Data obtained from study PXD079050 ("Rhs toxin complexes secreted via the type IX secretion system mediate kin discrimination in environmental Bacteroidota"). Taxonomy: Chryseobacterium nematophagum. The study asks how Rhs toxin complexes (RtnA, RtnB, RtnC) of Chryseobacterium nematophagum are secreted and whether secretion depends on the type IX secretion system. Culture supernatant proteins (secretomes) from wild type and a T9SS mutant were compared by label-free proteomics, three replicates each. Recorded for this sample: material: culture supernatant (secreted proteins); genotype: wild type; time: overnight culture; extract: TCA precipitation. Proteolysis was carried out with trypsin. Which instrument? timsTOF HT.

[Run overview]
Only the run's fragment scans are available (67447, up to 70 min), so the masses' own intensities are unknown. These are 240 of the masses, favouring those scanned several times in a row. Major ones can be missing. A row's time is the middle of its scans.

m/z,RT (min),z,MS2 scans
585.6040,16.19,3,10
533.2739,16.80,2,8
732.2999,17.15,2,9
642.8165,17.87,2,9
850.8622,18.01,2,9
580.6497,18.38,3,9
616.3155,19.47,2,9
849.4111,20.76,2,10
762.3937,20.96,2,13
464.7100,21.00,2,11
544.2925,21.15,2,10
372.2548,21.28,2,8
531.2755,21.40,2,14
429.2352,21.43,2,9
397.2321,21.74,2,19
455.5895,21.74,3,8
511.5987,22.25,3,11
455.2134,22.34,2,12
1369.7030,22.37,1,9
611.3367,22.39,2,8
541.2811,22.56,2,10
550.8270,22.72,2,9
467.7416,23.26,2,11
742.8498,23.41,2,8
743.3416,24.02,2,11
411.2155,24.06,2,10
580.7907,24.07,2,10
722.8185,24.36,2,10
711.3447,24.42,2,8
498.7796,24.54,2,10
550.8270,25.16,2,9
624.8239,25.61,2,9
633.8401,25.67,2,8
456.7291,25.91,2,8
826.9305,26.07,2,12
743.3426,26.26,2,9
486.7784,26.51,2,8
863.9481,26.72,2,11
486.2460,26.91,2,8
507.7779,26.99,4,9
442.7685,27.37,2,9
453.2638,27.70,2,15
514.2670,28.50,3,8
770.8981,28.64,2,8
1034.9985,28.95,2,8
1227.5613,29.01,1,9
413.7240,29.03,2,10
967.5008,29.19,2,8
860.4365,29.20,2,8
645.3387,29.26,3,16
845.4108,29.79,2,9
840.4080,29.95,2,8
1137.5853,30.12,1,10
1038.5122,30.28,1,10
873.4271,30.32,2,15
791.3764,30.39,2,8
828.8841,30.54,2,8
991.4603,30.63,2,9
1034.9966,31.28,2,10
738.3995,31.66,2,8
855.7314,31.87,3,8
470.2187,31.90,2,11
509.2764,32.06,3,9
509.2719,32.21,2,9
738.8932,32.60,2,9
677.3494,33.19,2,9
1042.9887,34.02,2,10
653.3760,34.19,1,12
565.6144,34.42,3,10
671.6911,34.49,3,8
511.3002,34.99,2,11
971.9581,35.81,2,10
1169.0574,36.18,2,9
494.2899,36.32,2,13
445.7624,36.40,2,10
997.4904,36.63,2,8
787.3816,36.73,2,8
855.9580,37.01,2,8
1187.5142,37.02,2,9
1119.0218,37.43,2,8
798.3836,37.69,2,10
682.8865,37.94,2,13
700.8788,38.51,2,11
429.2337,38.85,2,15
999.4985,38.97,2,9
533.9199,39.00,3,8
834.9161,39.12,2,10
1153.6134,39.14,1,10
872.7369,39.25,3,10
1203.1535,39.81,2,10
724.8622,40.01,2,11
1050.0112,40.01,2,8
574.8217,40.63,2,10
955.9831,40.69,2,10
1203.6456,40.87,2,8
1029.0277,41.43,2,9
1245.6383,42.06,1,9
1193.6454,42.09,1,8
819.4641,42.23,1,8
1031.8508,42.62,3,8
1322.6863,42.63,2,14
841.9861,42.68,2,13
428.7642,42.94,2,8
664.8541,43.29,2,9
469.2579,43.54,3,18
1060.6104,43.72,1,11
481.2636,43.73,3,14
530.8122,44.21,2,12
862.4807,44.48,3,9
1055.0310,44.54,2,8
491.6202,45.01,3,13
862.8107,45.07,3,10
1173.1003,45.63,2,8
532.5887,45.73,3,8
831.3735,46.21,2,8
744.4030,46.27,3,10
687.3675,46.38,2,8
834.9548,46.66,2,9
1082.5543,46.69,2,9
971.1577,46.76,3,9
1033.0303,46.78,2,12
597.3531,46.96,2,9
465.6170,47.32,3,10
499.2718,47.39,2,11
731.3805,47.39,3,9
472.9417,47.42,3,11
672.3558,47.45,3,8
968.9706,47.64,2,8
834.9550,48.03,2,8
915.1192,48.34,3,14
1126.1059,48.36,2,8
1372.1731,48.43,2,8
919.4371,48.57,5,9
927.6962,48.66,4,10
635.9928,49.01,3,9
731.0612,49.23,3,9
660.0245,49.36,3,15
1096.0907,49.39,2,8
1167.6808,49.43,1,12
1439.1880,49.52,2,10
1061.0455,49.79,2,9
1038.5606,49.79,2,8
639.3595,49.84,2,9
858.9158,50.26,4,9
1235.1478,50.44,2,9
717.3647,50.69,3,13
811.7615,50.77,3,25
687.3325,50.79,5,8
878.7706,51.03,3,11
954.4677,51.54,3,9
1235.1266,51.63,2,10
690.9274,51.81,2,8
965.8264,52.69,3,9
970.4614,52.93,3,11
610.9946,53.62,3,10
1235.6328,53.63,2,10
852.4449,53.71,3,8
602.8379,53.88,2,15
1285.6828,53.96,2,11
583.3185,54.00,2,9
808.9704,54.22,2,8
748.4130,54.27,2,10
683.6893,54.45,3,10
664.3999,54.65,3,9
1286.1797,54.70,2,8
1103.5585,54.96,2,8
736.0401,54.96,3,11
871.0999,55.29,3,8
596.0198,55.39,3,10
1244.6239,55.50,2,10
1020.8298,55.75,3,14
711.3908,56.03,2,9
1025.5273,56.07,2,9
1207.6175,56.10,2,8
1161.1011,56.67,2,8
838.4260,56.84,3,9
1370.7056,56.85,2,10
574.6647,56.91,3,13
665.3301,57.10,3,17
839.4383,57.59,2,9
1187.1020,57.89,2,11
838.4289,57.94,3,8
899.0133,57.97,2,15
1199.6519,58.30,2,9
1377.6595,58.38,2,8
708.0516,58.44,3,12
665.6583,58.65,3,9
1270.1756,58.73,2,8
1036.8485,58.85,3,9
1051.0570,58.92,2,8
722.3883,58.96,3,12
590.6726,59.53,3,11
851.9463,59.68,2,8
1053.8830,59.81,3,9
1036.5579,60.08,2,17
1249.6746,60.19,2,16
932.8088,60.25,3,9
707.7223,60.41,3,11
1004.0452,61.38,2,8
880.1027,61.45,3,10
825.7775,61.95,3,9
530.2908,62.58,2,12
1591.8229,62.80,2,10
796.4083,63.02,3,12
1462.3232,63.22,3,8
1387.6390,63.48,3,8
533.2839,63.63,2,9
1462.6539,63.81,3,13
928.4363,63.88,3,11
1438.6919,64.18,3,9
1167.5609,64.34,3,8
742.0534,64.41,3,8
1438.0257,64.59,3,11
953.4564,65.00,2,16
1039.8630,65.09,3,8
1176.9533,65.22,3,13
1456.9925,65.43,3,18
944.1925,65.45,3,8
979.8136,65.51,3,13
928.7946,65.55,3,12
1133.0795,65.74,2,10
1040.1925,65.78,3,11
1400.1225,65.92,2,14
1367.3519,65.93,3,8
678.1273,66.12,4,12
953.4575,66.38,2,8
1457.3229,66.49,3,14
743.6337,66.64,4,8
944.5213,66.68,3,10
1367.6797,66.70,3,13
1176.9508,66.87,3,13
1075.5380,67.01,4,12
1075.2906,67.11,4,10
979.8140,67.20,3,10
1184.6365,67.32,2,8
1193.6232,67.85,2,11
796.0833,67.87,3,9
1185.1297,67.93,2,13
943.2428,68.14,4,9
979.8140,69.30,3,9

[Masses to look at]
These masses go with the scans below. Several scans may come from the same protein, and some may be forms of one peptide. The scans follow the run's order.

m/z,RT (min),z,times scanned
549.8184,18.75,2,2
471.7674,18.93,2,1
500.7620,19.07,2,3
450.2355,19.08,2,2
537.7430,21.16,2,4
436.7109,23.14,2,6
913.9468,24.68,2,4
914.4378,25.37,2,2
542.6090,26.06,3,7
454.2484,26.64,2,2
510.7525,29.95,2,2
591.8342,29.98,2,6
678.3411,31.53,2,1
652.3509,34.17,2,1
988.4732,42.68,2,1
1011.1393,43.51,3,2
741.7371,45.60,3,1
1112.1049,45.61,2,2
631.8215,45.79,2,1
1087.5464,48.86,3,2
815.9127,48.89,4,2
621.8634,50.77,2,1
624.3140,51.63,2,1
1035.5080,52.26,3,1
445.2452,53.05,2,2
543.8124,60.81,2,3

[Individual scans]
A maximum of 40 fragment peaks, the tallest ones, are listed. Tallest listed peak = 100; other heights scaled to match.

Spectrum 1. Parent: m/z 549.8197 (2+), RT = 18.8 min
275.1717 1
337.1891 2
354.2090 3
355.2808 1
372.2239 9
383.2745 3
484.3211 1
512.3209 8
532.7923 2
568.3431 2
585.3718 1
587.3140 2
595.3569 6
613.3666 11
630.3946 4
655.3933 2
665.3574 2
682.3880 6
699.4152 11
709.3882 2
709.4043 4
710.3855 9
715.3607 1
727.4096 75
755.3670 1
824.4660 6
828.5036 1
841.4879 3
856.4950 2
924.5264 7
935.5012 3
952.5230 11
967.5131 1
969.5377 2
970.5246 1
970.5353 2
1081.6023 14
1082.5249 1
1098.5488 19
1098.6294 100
Peak annotations:
- y(2), 275.1717
- a(3), 355.2808
- y(3), 372.2239
- b(3), 383.2745
- a(4), 484.3211
- b(4), 512.3209
- a(5), 585.3718
- y(5), 587.3140
- b(5)-H2O, 595.3569
- b(5), 613.3666
- a(6), 699.4152
- b(6)-H2O, 709.4043
- b(6)-NH3, 710.3855
- b(6), 727.4096
- b(7), 824.4660
- a(8), 924.5264
- b(8)-NH3, 935.5012
- b(8), 952.5230
- precursor, 1098.6294
Proposed peptide: RIIETNPQK 99%

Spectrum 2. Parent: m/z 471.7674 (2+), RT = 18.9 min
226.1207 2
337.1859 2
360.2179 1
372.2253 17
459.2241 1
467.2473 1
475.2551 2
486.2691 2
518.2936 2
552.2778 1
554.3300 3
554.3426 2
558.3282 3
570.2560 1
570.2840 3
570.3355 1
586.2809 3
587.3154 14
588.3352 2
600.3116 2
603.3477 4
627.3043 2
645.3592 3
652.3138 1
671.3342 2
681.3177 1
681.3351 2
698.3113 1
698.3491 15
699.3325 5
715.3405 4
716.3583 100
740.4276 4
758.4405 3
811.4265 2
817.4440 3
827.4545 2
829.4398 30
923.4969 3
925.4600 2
Peak annotations:
- int. PQ, 226.1207
- y(3), 372.2253
- y(4), 486.2691
- y(5)-NH3, 570.2840
- y(5), 587.3154
- y(6)-H2O, 698.3491
- y(6)-NH3, 699.3325
- y(6), 716.3583
- y(7)-H2O, 811.4265
- y(7), 829.4398
Proposed peptide: IIETNPQK 99%

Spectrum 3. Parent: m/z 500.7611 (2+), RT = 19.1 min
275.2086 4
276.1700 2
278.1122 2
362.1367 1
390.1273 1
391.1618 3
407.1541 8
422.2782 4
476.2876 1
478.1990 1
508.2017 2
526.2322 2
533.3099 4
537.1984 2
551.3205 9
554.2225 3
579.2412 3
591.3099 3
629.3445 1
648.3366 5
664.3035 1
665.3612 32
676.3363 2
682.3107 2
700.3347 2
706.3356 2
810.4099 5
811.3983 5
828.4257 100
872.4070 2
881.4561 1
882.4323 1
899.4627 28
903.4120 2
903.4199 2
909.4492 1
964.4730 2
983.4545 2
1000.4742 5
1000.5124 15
Peak annotations:
- y(2), 275.2086
- int. FK, 276.1700
- int. YN, 278.1122
- int. NEF, 391.1618
- int. YNE, 407.1541
- y(3), 422.2782
- y(4)-H2O, 533.3099
- y(4), 551.3205
- int. YNEF, 554.2225
- b(5), 579.2412
- y(5)-NH3, 648.3366
- y(5), 665.3612
- y(6)-H2O, 810.4099
- y(6)-NH3, 811.3983
- y(6), 828.4257
- y(7)-H2O, 881.4561
- y(7)-NH3, 882.4323
- y(7), 899.4627
- precursor, 1000.5124
Proposed peptide: TAYNEFKK 99%

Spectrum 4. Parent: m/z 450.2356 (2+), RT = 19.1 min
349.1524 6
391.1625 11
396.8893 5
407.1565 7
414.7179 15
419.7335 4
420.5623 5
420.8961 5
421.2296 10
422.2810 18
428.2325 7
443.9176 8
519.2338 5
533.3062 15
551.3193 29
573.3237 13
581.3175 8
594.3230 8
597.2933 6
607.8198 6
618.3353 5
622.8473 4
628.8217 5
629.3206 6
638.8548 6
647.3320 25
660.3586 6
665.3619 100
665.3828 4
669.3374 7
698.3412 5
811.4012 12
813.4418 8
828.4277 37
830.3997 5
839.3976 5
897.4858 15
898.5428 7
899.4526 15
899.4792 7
Relative to scan 3, the neutral mass is about 101.05 Da lighter. Recurring here: that scan's y(3), y(4), y(5) and y(6).
Peak annotations:
- b(3), 349.1524
- int. NEF, 391.1625
- int. YNE, 407.1565
- y(6) 2+, 414.7179
- y(3), 422.2810
- y(4)-H2O, 533.3062
- y(4), 551.3193
- y(5), 665.3619
- y(6)-NH3, 811.4012
- y(6), 828.4277
Proposed peptide: AYNEFKK 95%

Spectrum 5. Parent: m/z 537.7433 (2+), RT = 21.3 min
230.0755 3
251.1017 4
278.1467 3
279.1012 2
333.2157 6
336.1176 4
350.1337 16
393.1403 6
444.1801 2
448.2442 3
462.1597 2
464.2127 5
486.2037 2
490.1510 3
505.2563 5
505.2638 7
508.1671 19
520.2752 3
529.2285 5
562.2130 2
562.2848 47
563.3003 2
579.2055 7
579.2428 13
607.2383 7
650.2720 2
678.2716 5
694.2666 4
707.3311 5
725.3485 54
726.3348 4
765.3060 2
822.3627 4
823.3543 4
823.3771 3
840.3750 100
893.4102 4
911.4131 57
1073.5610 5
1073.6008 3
Peak annotations:
- int. GGD, 230.0755
- y(3), 333.2157
- int. DYG, 336.1176
- b(3), 350.1337
- int. DYGG, 393.1403
- y(4), 448.2442
- y(5), 505.2638
- precursor-NH3 2+, 529.2285
- y(6), 562.2848
- y(7)-H2O, 707.3311
- y(7), 725.3485
- y(8)-H2O, 822.3627
- y(8)-NH3, 823.3543
- y(8), 840.3750
- y(9)-H2O, 893.4102
- y(9), 911.4131
Proposed peptide: YADYGGDVSK 99%

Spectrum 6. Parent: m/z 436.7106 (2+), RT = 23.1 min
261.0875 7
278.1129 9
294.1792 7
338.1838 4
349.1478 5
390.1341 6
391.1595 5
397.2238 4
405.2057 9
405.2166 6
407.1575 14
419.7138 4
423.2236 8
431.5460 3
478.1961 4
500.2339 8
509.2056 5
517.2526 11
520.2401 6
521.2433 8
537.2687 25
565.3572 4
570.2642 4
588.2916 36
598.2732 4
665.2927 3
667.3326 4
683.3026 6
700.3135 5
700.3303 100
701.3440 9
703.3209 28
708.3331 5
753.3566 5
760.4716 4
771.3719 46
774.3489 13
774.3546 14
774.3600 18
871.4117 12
Compared with scan 3, this peptide measures about 128.10 Da lighter. Moved by the same mass: scan 3's y(3) to 294.1792 (y(2) here), y(4) to 423.2236 (y(3) here), y(5) to 537.2687 (y(4) here), y(6) to 700.3303 (y(5) here), y(7) to 771.3719 (y(6) here).
Peak annotations:
- int. YN, 278.1129
- y(2), 294.1792
- int. AYN, 349.1478
- int. NEF, 391.1595
- y(3)-H2O, 405.2166
- int. YNE, 407.1575
- y(3), 423.2236
- int. AYNE, 478.1961
- y(4)-NH3, 520.2401
- y(4), 537.2687
- y(5)-NH3, 683.3026
- y(5), 700.3303
- y(6)-H2O, 753.3566
- y(6), 771.3719
Proposed peptide: TAYNEFK 99%

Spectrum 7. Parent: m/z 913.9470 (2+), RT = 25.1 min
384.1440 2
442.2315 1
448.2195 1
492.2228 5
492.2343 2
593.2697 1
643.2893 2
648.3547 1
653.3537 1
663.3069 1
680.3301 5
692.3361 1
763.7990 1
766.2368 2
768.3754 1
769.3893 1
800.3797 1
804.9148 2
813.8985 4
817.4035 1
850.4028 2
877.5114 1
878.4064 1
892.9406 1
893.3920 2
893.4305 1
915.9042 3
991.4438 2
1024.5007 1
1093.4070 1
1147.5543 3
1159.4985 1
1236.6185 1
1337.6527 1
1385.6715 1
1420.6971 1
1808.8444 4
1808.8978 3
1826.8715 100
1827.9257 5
Peak annotations:
- b(4), 442.2315
- y(4), 492.2343
- y(5), 593.2697
- b(6)-NH3, 663.3069
- b(6), 680.3301
- y(14) 2+, 813.8985
- y(7)-NH3, 817.4035
- y(15) 2+, 878.4064
- y(10), 1147.5543
- y(12), 1385.6715
- precursor, 1826.8715
Proposed peptide: AELQTHSEPQITTDEK 90%

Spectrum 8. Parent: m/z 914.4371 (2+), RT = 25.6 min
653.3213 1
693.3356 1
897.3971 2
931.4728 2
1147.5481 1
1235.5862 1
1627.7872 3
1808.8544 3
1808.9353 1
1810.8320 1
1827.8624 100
Peak annotations:
- y(12) 2+, 693.3356
- b(8), 897.3971
- y(8), 931.4728
- y(10), 1147.5481
- b(11), 1235.5862
- y(14), 1627.7872
- precursor, 1827.8624
Proposed peptide: AELQ[+0.9840]THSEPQITTDEK 85%

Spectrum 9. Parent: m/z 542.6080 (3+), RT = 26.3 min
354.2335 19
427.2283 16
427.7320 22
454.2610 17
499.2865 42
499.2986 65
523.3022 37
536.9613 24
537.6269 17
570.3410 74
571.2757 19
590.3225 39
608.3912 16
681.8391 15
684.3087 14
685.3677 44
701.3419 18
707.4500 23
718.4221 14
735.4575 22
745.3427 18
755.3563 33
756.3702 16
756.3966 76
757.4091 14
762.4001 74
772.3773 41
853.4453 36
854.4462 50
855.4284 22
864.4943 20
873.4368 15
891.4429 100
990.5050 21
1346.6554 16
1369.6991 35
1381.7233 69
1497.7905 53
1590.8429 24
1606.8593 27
Peak annotations: nothing assigned
Proposed peptide: none found

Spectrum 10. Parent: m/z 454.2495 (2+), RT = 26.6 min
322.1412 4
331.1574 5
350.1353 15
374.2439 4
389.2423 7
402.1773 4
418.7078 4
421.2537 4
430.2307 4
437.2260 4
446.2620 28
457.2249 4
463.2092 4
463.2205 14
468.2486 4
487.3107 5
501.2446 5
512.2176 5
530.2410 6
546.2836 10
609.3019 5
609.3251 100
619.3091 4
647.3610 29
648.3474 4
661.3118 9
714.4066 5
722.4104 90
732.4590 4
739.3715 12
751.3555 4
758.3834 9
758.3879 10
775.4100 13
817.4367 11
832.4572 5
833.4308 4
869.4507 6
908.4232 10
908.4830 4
Peak annotations:
- int. YGE, 350.1353
- y(3), 389.2423
- y(4), 446.2620
- int. IYGE, 463.2205
- b(5)-H2O, 501.2446
- y(5), 609.3251
- y(6), 722.4104
- y(7)-H2O, 832.4572
- y(7)-NH3, 833.4308
Proposed peptide: GQIYGEIK 95%

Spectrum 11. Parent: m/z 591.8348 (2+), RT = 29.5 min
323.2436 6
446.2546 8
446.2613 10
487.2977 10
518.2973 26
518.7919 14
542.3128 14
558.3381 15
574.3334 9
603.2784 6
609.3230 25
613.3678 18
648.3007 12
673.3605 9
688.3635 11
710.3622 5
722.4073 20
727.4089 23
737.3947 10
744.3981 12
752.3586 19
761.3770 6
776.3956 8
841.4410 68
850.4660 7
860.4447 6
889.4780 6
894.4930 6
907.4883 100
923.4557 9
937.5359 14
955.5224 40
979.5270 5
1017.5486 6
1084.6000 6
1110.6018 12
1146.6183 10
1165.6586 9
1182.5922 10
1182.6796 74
Relative to scan 10, this peptide measures about 275.17 Da heavier. Recurring here: that scan's y(4), y(5) and y(6).
Peak annotations:
- y(4), 446.2613
- y(9) 2+, 518.2973
- b(5), 574.3334
- y(5), 609.3230
- y(6), 722.4073
- b(6), 737.3947
- y(7), 850.4660
- y(8)-H2O, 889.4780
- y(8), 907.4883
- b(8), 923.4557
Proposed peptide: FKGQIYGEIK 99%

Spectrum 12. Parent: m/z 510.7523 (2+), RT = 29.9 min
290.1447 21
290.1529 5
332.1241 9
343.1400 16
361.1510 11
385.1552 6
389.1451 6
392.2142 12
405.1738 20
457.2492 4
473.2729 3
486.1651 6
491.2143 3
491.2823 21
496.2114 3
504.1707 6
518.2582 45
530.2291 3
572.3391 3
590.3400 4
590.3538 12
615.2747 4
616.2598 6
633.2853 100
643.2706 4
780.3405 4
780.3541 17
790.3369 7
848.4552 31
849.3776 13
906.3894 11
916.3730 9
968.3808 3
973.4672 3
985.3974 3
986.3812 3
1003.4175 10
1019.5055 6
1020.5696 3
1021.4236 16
Peak annotations: nothing assigned
Proposed peptide: no confident match

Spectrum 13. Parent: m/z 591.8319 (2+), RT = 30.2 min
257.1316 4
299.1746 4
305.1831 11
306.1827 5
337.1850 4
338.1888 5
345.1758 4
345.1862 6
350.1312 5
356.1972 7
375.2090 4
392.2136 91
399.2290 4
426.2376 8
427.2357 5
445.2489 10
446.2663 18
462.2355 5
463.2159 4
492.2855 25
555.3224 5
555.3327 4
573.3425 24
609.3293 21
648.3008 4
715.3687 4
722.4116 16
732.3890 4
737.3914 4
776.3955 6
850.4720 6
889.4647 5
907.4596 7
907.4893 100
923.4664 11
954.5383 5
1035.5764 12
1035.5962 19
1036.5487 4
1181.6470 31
Same precursor as scan 11. Recurring here: scan 11's b(6), b(8), y(4), y(5), y(6), y(7) and y(8).
Peak annotations:
- int. GQI, 299.1746
- y(8)-H2O 2+, 445.2489
- y(4), 446.2663
- b(8) 2+, 462.2355
- y(5), 609.3293
- y(6), 722.4116
- b(6), 737.3914
- y(7), 850.4720
- y(8), 907.4893
- b(8), 923.4664
- y(9), 1035.5764
- b(9), 1036.5487
Proposed peptide: FKGQIYGEIK 99%

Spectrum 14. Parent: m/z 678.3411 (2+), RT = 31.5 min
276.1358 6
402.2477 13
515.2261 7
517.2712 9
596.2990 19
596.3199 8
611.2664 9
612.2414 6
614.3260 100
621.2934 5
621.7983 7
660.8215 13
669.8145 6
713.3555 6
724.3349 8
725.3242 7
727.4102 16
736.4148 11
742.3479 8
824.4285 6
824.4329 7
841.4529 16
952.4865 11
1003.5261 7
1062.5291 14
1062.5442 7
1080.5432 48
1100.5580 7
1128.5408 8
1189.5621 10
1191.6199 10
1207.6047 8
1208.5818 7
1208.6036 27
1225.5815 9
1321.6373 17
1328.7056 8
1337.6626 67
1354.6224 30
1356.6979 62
Peak annotations:
- b(2), 276.1358
- y(3), 402.2477
- b(4), 515.2261
- y(4), 517.2712
- y(5)-H2O, 596.3199
- b(5)-NH3, 612.2414
- y(5), 614.3260
- b(6)-H2O, 724.3349
- b(6)-NH3, 725.3242
- y(6), 727.4102
- b(6), 742.3479
- y(7)-NH3, 824.4285
- y(7), 841.4529
- y(8), 952.4865
- y(9)-H2O, 1062.5291
- y(9), 1080.5432
- y(10), 1208.6036
Proposed peptide: FQQQ[-17.0265]NIPDLNR 45%; alternatively FQQ[-17.0265]QNIPDLNR 25%
Localization is not certain.

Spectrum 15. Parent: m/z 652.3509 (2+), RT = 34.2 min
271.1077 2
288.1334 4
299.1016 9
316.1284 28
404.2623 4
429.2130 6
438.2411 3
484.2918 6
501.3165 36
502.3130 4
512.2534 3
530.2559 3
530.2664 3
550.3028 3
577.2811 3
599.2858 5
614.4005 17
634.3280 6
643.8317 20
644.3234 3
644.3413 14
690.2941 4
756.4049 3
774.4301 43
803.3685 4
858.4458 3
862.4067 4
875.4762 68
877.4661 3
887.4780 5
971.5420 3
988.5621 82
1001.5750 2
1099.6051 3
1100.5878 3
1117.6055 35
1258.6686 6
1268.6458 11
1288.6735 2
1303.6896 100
Peak annotations:
- a(2), 288.1334
- b(2), 316.1284
- y(3), 404.2623
- b(3), 429.2130
- y(7) 2+, 438.2411
- y(4)-NH3, 484.2918
- y(4), 501.3165
- b(4)-H2O, 512.2534
- b(4), 530.2559
- y(9)-H2O 2+, 550.3028
- y(5), 614.4005
- precursor-NH3 2+, 643.8317
- b(5), 690.2941
- y(6), 774.4301
- b(6), 803.3685
- y(7)-NH3, 858.4458
- y(7), 875.4762
- y(8)-NH3, 971.5420
- y(8), 988.5621
- y(9)-H2O, 1099.6051
- y(9)-NH3, 1100.5878
- y(9), 1117.6055
- precursor, 1303.6896
Proposed peptide: WELTC[+57.0215]IPTKR 99%

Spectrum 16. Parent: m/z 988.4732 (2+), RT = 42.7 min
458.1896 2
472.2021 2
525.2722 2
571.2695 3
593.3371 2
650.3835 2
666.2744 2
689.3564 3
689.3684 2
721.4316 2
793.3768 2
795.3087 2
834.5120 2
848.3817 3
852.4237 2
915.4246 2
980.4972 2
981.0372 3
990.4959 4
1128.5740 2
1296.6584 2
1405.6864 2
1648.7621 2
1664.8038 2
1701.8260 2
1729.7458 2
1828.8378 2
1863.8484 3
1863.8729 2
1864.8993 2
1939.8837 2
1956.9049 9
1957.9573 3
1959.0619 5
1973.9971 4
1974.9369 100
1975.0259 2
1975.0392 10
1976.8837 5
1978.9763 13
Peak annotations:
- b(5), 472.2021
- b(6), 571.2695
- y(6), 689.3564
- b(8), 848.3817
- y(7), 852.4237
- y(9), 1128.5740
- y(11), 1405.6864
Proposed peptide: GEIDGVNYLYYNNSINK 90%

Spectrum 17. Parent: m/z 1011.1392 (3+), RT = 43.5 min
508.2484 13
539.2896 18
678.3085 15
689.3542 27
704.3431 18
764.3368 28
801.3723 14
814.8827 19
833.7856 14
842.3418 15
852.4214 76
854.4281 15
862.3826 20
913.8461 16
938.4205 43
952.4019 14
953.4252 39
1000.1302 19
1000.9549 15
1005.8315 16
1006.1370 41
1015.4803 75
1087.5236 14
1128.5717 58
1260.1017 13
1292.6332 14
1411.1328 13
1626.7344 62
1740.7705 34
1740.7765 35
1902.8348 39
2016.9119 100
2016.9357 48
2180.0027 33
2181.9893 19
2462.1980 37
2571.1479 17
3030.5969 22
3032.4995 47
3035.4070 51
Against scan 16, this peptide measures about 1055.46 Da heavier. Recurring here: scan 16's y(6), y(7) and y(9). Shifted by that mass: that scan's b(6) to 1626.7344 (b(16) here).
Peak annotations:
- y(8) 2+, 508.2484
- b(13) 2+, 678.3085
- y(6), 689.3542
- b(15) 2+, 764.3368
- y(7), 852.4214
- b(17)-NH3 2+, 862.3826
- b(18) 2+, 952.4019
- y(8), 1015.4803
- y(19)-NH3 2+, 1087.5236
- y(9), 1128.5717
- y(23) 2+, 1260.1017
- b(16), 1626.7344
- b(17), 1740.7705
- b(19), 2016.9119
- b(20), 2180.0027
- y(22), 2462.1980
- b(23), 2571.1479
Proposed peptide: YADYGGDVSKGEIDGVNYLYYNNSINK 90%

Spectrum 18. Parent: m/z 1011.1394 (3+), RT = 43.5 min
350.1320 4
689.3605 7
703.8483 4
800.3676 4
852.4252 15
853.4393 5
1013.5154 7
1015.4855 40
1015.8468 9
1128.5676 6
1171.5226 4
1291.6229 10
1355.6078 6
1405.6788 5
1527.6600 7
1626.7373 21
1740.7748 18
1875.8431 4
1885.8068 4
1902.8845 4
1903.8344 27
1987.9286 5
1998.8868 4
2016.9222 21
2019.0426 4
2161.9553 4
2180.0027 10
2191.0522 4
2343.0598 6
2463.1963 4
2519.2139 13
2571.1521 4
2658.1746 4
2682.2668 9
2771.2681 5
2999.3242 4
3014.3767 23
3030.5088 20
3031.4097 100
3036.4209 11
Same precursor as scan 17 and at about the same time. Shared peaks include that scan's b(17), b(19), b(20), b(23), y(6), y(7), y(8) and y(9).
Peak annotations:
- b(3), 350.1320
- y(6), 689.3605
- y(7), 852.4252
- y(8), 1015.4855
- y(9), 1128.5676
- y(10), 1291.6229
- b(13), 1355.6078
- y(11), 1405.6788
- b(15), 1527.6600
- b(16), 1626.7373
- b(17), 1740.7748
- a(18), 1875.8431
- b(18)-H2O, 1885.8068
- b(18), 1903.8344
- b(19)-H2O, 1998.8868
- b(19), 2016.9222
- b(20)-H2O, 2161.9553
- b(20), 2180.0027
- y(19), 2191.0522
- b(21), 2343.0598
- y(23), 2519.2139
- b(23), 2571.1521
- b(24), 2658.1746
- y(24), 2682.2668
- b(25), 2771.2681
- precursor, 3031.4097
Proposed peptide: YADYGGDVSKGEIDGVNYLYYNNSINK 99%

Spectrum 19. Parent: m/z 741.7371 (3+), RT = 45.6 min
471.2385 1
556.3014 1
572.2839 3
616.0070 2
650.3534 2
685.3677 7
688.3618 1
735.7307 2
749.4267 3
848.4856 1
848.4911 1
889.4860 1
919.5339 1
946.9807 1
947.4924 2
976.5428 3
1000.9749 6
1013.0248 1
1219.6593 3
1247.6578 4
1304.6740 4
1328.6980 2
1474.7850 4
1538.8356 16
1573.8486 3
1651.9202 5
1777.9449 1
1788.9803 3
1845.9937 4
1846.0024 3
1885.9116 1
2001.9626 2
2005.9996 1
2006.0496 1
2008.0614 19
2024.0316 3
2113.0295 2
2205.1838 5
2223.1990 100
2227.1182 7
Peak annotations:
- int. LYGH, 471.2385
- b(5), 572.2839
- y(19) 3+, 616.0070
- y(6), 650.3534
- b(6), 685.3677
- b(14) 2+, 688.3618
- precursor-H2O 3+, 735.7307
- y(7), 749.4267
- y(8), 848.4856
- b(18) 2+, 889.4860
- y(9), 919.5339
- b(19) 2+, 946.9807
- y(10), 976.5428
- a(12), 1219.6593
- b(12), 1247.6578
- b(13), 1304.6740
- y(14), 1328.6980
- b(15), 1474.7850
- y(16), 1538.8356
- b(16), 1573.8486
- y(17), 1651.9202
- b(18), 1777.9449
- y(18), 1788.9803
- y(19), 1845.9937
- b(20), 2006.0496
- precursor, 2223.1990
Proposed peptide: TLYGHIPLASGHGAVVGFDLAK 99%

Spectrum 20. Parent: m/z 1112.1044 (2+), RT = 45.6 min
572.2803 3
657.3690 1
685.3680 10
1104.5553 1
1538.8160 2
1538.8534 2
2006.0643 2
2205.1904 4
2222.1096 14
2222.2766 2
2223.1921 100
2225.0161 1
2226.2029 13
The same neutral mass as scan 19, at another charge and at about the same time. The peaks in common include that scan's b(5), b(6), b(20) and y(16).
Peak annotations:
- b(5), 572.2803
- a(6), 657.3690
- b(6), 685.3680
- y(16), 1538.8160
- b(20), 2006.0643
- precursor, 2223.1921
Proposed peptide: TLYGHIPLASGHGAVVGFDLAK 60%

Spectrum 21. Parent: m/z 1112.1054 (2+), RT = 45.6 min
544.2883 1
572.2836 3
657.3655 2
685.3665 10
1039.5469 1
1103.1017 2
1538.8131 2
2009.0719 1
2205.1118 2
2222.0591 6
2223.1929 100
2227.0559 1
Same neutral mass as scan 19, in a different charge state and at about the same time. Shared peaks include that scan's b(5), b(6) and y(16).
Peak annotations:
- a(5), 544.2883
- b(5), 572.2836
- b(6), 685.3665
- precursor-H2O 2+, 1103.1017
- y(16), 1538.8131
- y(20), 2009.0719
- precursor, 2223.1929
Proposed peptide: TLYGHIPLASGHGAVVGFDLAK 60%

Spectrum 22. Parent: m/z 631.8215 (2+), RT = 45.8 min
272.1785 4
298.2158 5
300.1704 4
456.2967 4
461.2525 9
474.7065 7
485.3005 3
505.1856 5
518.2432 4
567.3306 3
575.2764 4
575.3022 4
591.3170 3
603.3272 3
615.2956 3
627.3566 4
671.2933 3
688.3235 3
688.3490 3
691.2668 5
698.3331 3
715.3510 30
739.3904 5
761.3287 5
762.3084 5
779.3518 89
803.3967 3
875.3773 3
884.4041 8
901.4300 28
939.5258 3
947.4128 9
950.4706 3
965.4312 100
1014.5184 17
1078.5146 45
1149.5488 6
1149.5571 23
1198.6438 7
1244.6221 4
Peak annotations:
- int. LW-CO, 272.1785
- b(3), 298.2158
- int. LW, 300.1704
- y(4), 461.2525
- y(8)-NH3 2+, 474.7065
- int. WM[+15.9949]GN, 505.1856
- int. ALWM[+15.9949], 518.2432
- b(5)-CH4SO, 567.3306
- y(10) 2+, 575.2764
- y(5), 575.3022
- y(6)-NH3, 615.2956
- b(6), 688.3490
- y(7)-CH4SO, 715.3510
- y(7), 779.3518
- y(8)-CH4SO, 901.4300
- y(8), 965.4312
- y(9)-CH4SO, 1014.5184
- y(9), 1078.5146
- y(10), 1149.5488
Proposed peptide: LALWM[+15.9949]GNWAGK 99%

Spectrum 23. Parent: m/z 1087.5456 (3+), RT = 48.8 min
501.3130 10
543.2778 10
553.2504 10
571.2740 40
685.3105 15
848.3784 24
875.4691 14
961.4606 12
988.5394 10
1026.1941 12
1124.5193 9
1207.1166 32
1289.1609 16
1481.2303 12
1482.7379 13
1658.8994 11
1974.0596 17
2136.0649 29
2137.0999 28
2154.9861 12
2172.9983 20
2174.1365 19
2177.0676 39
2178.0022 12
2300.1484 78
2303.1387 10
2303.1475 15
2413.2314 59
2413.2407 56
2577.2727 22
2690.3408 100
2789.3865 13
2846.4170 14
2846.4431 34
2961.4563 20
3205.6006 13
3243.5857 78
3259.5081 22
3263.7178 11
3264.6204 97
Relative to scan 16, the neutral mass is about 1284.68 Da heavier. The peaks in common include that scan's b(6) and b(8). Moved by the same mass: scan 16's y(7) to 2137.0999 (y(17) here), y(9) to 2413.2314 (y(19) here), y(11) to 2690.3408 (y(21) here).
Peak annotations:
- y(4), 501.3130
- a(6), 543.2778
- b(6), 571.2740
- b(7), 685.3105
- b(8), 848.3784
- y(7), 875.4691
- b(9), 961.4606
- b(10), 1124.5193
- y(19) 2+, 1207.1166
- y(24) 2+, 1481.2303
- y(13), 1658.8994
- y(17), 2137.0999
- y(18), 2300.1484
- y(19), 2413.2314
- y(21), 2690.3408
- y(22), 2789.3865
- y(23), 2846.4170
- y(24), 2961.4563
Proposed peptide: GEIDGVNYLYYNNSINKWELTC[+57.0215]IPTKR 90%

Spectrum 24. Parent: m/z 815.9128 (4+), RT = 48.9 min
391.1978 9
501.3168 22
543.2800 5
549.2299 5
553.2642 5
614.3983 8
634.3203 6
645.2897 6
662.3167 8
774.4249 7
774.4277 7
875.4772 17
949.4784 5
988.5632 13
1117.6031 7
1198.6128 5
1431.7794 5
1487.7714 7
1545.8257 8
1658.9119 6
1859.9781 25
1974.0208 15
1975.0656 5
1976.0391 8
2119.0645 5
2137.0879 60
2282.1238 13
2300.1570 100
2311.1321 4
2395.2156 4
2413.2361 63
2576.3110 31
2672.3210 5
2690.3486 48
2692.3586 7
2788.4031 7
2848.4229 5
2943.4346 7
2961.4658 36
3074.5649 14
The same neutral mass as scan 23, in a different charge state and at about the same time. Recurring here: that scan's y(4), y(7), y(13), y(17), y(18), y(19), y(21) and y(24).
Peak annotations:
- int. NYL, 391.1978
- y(4), 501.3168
- b(6)-H2O, 553.2642
- y(5), 614.3983
- y(6), 774.4277
- y(7), 875.4772
- y(23) 3+, 949.4784
- y(8), 988.5632
- y(9), 1117.6031
- y(19)-NH3 2+, 1198.6128
- y(11), 1431.7794
- y(12), 1545.8257
- y(13), 1658.9119
- y(15), 1859.9781
- y(16), 1974.0208
- y(17)-H2O, 2119.0645
- y(17), 2137.0879
- y(18)-H2O, 2282.1238
- y(18), 2300.1570
- y(19)-H2O, 2395.2156
- y(19), 2413.2361
- y(20), 2576.3110
- y(21)-H2O, 2672.3210
- y(21), 2690.3486
- y(24)-H2O, 2943.4346
- y(24), 2961.4658
- y(25), 3074.5649
Proposed peptide: GEIDGVNYLYYNNSINKWELTC[+57.0215]IPTKR 99%

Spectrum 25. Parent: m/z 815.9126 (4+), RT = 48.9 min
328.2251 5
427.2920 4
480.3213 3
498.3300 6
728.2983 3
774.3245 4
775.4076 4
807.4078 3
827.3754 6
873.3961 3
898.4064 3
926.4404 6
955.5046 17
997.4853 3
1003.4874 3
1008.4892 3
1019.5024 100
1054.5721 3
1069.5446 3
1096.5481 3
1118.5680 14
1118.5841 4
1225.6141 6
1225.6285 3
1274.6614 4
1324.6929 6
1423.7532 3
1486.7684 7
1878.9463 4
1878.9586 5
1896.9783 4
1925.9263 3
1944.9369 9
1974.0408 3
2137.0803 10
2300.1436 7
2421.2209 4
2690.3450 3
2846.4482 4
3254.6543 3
The same precursor as scan 24 and at about the same time. Shared peaks include scan 24's y(16), y(17), y(18) and y(21).
Peak annotations:
- y(16), 1974.0408
- y(17), 2137.0803
- y(18), 2300.1436
- y(21), 2690.3450
- y(23), 2846.4482
Proposed peptide: GEIDGVNYLYYNNSINKWELTC[+57.0215]IPTKR 60%

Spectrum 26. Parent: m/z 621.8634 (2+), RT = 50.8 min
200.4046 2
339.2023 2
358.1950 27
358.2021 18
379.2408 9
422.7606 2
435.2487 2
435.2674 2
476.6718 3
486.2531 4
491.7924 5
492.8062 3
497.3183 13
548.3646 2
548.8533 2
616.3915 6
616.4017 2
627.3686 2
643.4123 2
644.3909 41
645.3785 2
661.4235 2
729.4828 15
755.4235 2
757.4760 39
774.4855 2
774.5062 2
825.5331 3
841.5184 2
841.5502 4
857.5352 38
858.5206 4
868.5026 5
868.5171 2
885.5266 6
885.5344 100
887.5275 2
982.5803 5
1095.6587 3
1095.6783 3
Peak annotations:
- int. LQP, 339.2023
- y(3), 358.1950
- b(6) 2+, 379.2408
- y(4), 486.2531
- b(8) 2+, 491.7924
- b(4), 497.3183
- a(5), 616.3915
- b(5)-NH3, 627.3686
- b(5), 644.3909
- b(6), 757.4760
- a(7), 857.5352
- b(7)-NH3, 868.5026
- b(7), 885.5344
- b(8), 982.5803
- b(9), 1095.6587
Proposed peptide: RILNFLQPIE 99%

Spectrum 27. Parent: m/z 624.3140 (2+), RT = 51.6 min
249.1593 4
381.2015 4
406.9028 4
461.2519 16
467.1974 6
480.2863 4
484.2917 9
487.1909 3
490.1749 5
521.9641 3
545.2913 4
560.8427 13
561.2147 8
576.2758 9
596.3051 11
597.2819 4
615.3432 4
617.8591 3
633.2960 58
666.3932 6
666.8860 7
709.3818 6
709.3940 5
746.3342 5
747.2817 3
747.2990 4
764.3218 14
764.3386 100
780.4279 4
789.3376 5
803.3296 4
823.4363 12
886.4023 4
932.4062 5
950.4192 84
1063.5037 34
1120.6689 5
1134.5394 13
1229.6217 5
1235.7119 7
Compared with scan 22, this peptide measures about 15.02 Da lighter. Recurring here: scan 22's y(4). Shifted by that mass: that scan's y(7) to 764.3386, y(8) to 950.4192, y(9) to 1063.5037, y(10) to 1134.5394.
Peak annotations:
- y(4), 461.2519
- y(8)-NH3 2+, 467.1974
- b(4), 484.2917
- int. WMGN[+0.9840], 490.1749
- y(5), 576.2758
- y(6), 633.2960
- y(7), 764.3386
- y(8), 950.4192
- y(9), 1063.5037
- y(10), 1134.5394
Proposed peptide: LALWMGN[+0.9840]WAGK 99%

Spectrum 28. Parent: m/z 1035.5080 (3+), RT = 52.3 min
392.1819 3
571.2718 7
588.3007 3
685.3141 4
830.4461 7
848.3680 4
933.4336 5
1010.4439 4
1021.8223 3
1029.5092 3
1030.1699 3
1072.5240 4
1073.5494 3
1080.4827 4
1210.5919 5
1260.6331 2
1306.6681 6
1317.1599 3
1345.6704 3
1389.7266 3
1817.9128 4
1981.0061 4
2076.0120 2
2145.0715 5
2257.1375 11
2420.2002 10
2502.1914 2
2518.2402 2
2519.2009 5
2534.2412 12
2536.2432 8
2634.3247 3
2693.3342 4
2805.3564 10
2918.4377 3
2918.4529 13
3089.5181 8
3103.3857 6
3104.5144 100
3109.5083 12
Relative to scan 23, the neutral mass is about 156.11 Da lighter. The peaks in common include scan 23's b(6) and b(7). Moved by the same mass: scan 23's y(17) to 1981.0061 (y(16) here), y(19) to 2257.1375 (y(18) here), y(21) to 2534.2412 (y(20) here), y(24) to 2805.3564 (y(23) here).
Peak annotations:
- b(6), 571.2718
- b(7), 685.3141
- precursor-H2O 3+, 1029.5092
- y(19) 2+, 1210.5919
- y(21) 2+, 1317.1599
- y(22) 2+, 1345.6704
- y(11), 1389.7266
- y(15), 1817.9128
- y(16), 1981.0061
- y(18), 2257.1375
- y(19), 2420.2002
- y(20), 2534.2412
- y(23), 2805.3564
- y(24), 2918.4377
- precursor, 3104.5144
Proposed peptide: GEIDGVNYLYYNNSINKWELTC[+57.0215]IPTK 90%

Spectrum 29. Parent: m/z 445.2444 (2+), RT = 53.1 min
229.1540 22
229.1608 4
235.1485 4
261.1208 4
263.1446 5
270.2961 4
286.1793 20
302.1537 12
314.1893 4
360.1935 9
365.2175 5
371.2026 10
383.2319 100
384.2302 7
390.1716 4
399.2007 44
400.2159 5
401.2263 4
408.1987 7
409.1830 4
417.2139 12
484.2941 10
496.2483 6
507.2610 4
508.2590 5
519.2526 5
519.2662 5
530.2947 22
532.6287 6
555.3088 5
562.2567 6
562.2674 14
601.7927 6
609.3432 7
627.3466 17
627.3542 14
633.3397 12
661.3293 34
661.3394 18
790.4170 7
Peak annotations: nothing assigned
Proposed peptide: no confident match

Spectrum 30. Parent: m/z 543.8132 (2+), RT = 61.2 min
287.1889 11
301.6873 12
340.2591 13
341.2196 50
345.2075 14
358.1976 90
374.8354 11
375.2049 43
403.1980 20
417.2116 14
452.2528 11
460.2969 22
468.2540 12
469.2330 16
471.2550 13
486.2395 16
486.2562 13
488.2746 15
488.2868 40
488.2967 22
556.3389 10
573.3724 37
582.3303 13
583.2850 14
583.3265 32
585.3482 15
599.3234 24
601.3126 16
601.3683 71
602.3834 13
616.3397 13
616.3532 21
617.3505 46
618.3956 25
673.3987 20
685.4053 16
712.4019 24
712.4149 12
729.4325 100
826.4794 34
Relative to scan 26, this peptide measures about 156.10 Da lighter. Recurring here: that scan's y(3) and y(4). Moved by the same mass: scan 26's b(4) to 341.2196 (b(3) here), b(5) to 488.2868 (b(4) here), b(6) to 601.3683 (b(5) here), b(7) to 729.4325 (b(6) here), b(8) to 826.4794 (b(7) here).
Peak annotations:
- b(3), 341.2196
- y(3), 358.1976
- int. LNF, 375.2049
- y(4)-H2O, 468.2540
- y(4)-NH3, 469.2330
- b(4)-NH3, 471.2550
- y(4), 486.2562
- b(4), 488.2868
- a(5), 573.3724
- b(5), 601.3683
- b(6)-NH3, 712.4019
- b(6), 729.4325
- b(7), 826.4794
Proposed peptide: ILNFLQPIE 99%

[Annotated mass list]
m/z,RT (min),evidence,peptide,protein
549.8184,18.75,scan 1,RIIETNPQK,Uncharacterized protein (A0A3M7L6F0)
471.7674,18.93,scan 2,IIETNPQK,Uncharacterized protein (A0A3M7L6F0)
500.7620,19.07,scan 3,TAYNEFKK,Uncharacterized protein (A0A3M7L6F0)
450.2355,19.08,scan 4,AYNEFKK,Uncharacterized protein (A0A3M7L6F0)
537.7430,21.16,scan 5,YADYGGDVSK,Uncharacterized protein (A0A3M7L6F0)
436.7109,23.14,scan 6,TAYNEFK,Uncharacterized protein (A0A3M7L6F0)
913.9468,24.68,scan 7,AELQTHSEPQITTDEK,Secretion system C-terminal sorting domain-containing protein (A0A3M7LDD8)
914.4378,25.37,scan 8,AELQ[+0.9840]THSEPQITTDEK,Secretion system C-terminal sorting domain-containing protein (A0A3M7LDD8)
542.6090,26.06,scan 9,unassigned,-
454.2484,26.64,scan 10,GQIYGEIK,Uncharacterized protein (A0A3M7L6F0)
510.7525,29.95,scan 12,unassigned,-
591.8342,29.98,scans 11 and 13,FKGQIYGEIK,Uncharacterized protein (A0A3M7L6F0)
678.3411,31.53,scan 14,FQQQ[-17.0265]NIPDLNR (only a guess),"Secretion system C-terminal sorting domain-containing protein (A0A3M7LDD8), if the peptide is right"
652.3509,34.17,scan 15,WELTC[+57.0215]IPTKR,Uncharacterized protein (A0A3M7L6F0)
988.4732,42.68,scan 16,GEIDGVNYLYYNNSINK,Uncharacterized protein (A0A3M7L6F0)
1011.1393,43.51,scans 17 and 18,YADYGGDVSKGEIDGVNYLYYNNSINK,Uncharacterized protein (A0A3M7L6F0)
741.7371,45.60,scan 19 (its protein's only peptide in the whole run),TLYGHIPLASGHGAVVGFDLAK,Cell division ATP-binding protein FtsE (A0A3M7L6C7) (rests on one peptide)
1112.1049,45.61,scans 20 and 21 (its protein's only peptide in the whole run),TLYGHIPLASGHGAVVGFDLAK (uncertain),"Cell division ATP-binding protein FtsE (A0A3M7L6C7), if the peptide is right (rests on one peptide)"
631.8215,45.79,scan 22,LALWM[+15.9949]GNWAGK,Uncharacterized protein (A0A3M7L6F0)
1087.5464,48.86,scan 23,GEIDGVNYLYYNNSINKWELTC[+57.0215]IPTKR,Uncharacterized protein (A0A3M7L6F0)
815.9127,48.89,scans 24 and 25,GEIDGVNYLYYNNSINKWELTC[+57.0215]IPTKR,Uncharacterized protein (A0A3M7L6F0)
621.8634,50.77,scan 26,RILNFLQPIE,Uncharacterized protein (A0A3M7L6F0)
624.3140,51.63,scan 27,LALWMGN[+0.9840]WAGK,Uncharacterized protein (A0A3M7L6F0)
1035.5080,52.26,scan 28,GEIDGVNYLYYNNSINKWELTC[+57.0215]IPTK,Uncharacterized protein (A0A3M7L6F0)
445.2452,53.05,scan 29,unassigned,-
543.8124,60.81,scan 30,ILNFLQPIE,Uncharacterized protein (A0A3M7L6F0)

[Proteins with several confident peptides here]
- Scans 1, 2, 3, 4, 5, 6, 10, 11, 13, 15, 16, 17, 18, 22, 23, 24, 26, 27, 28 and 30: 16 peptides of Uncharacterized protein (D1632_11755, A0A3M7L6F0). These scans cover residues 187-194, 196-261 and 269-278 of its 278 residues. Scan 25 may belong here too.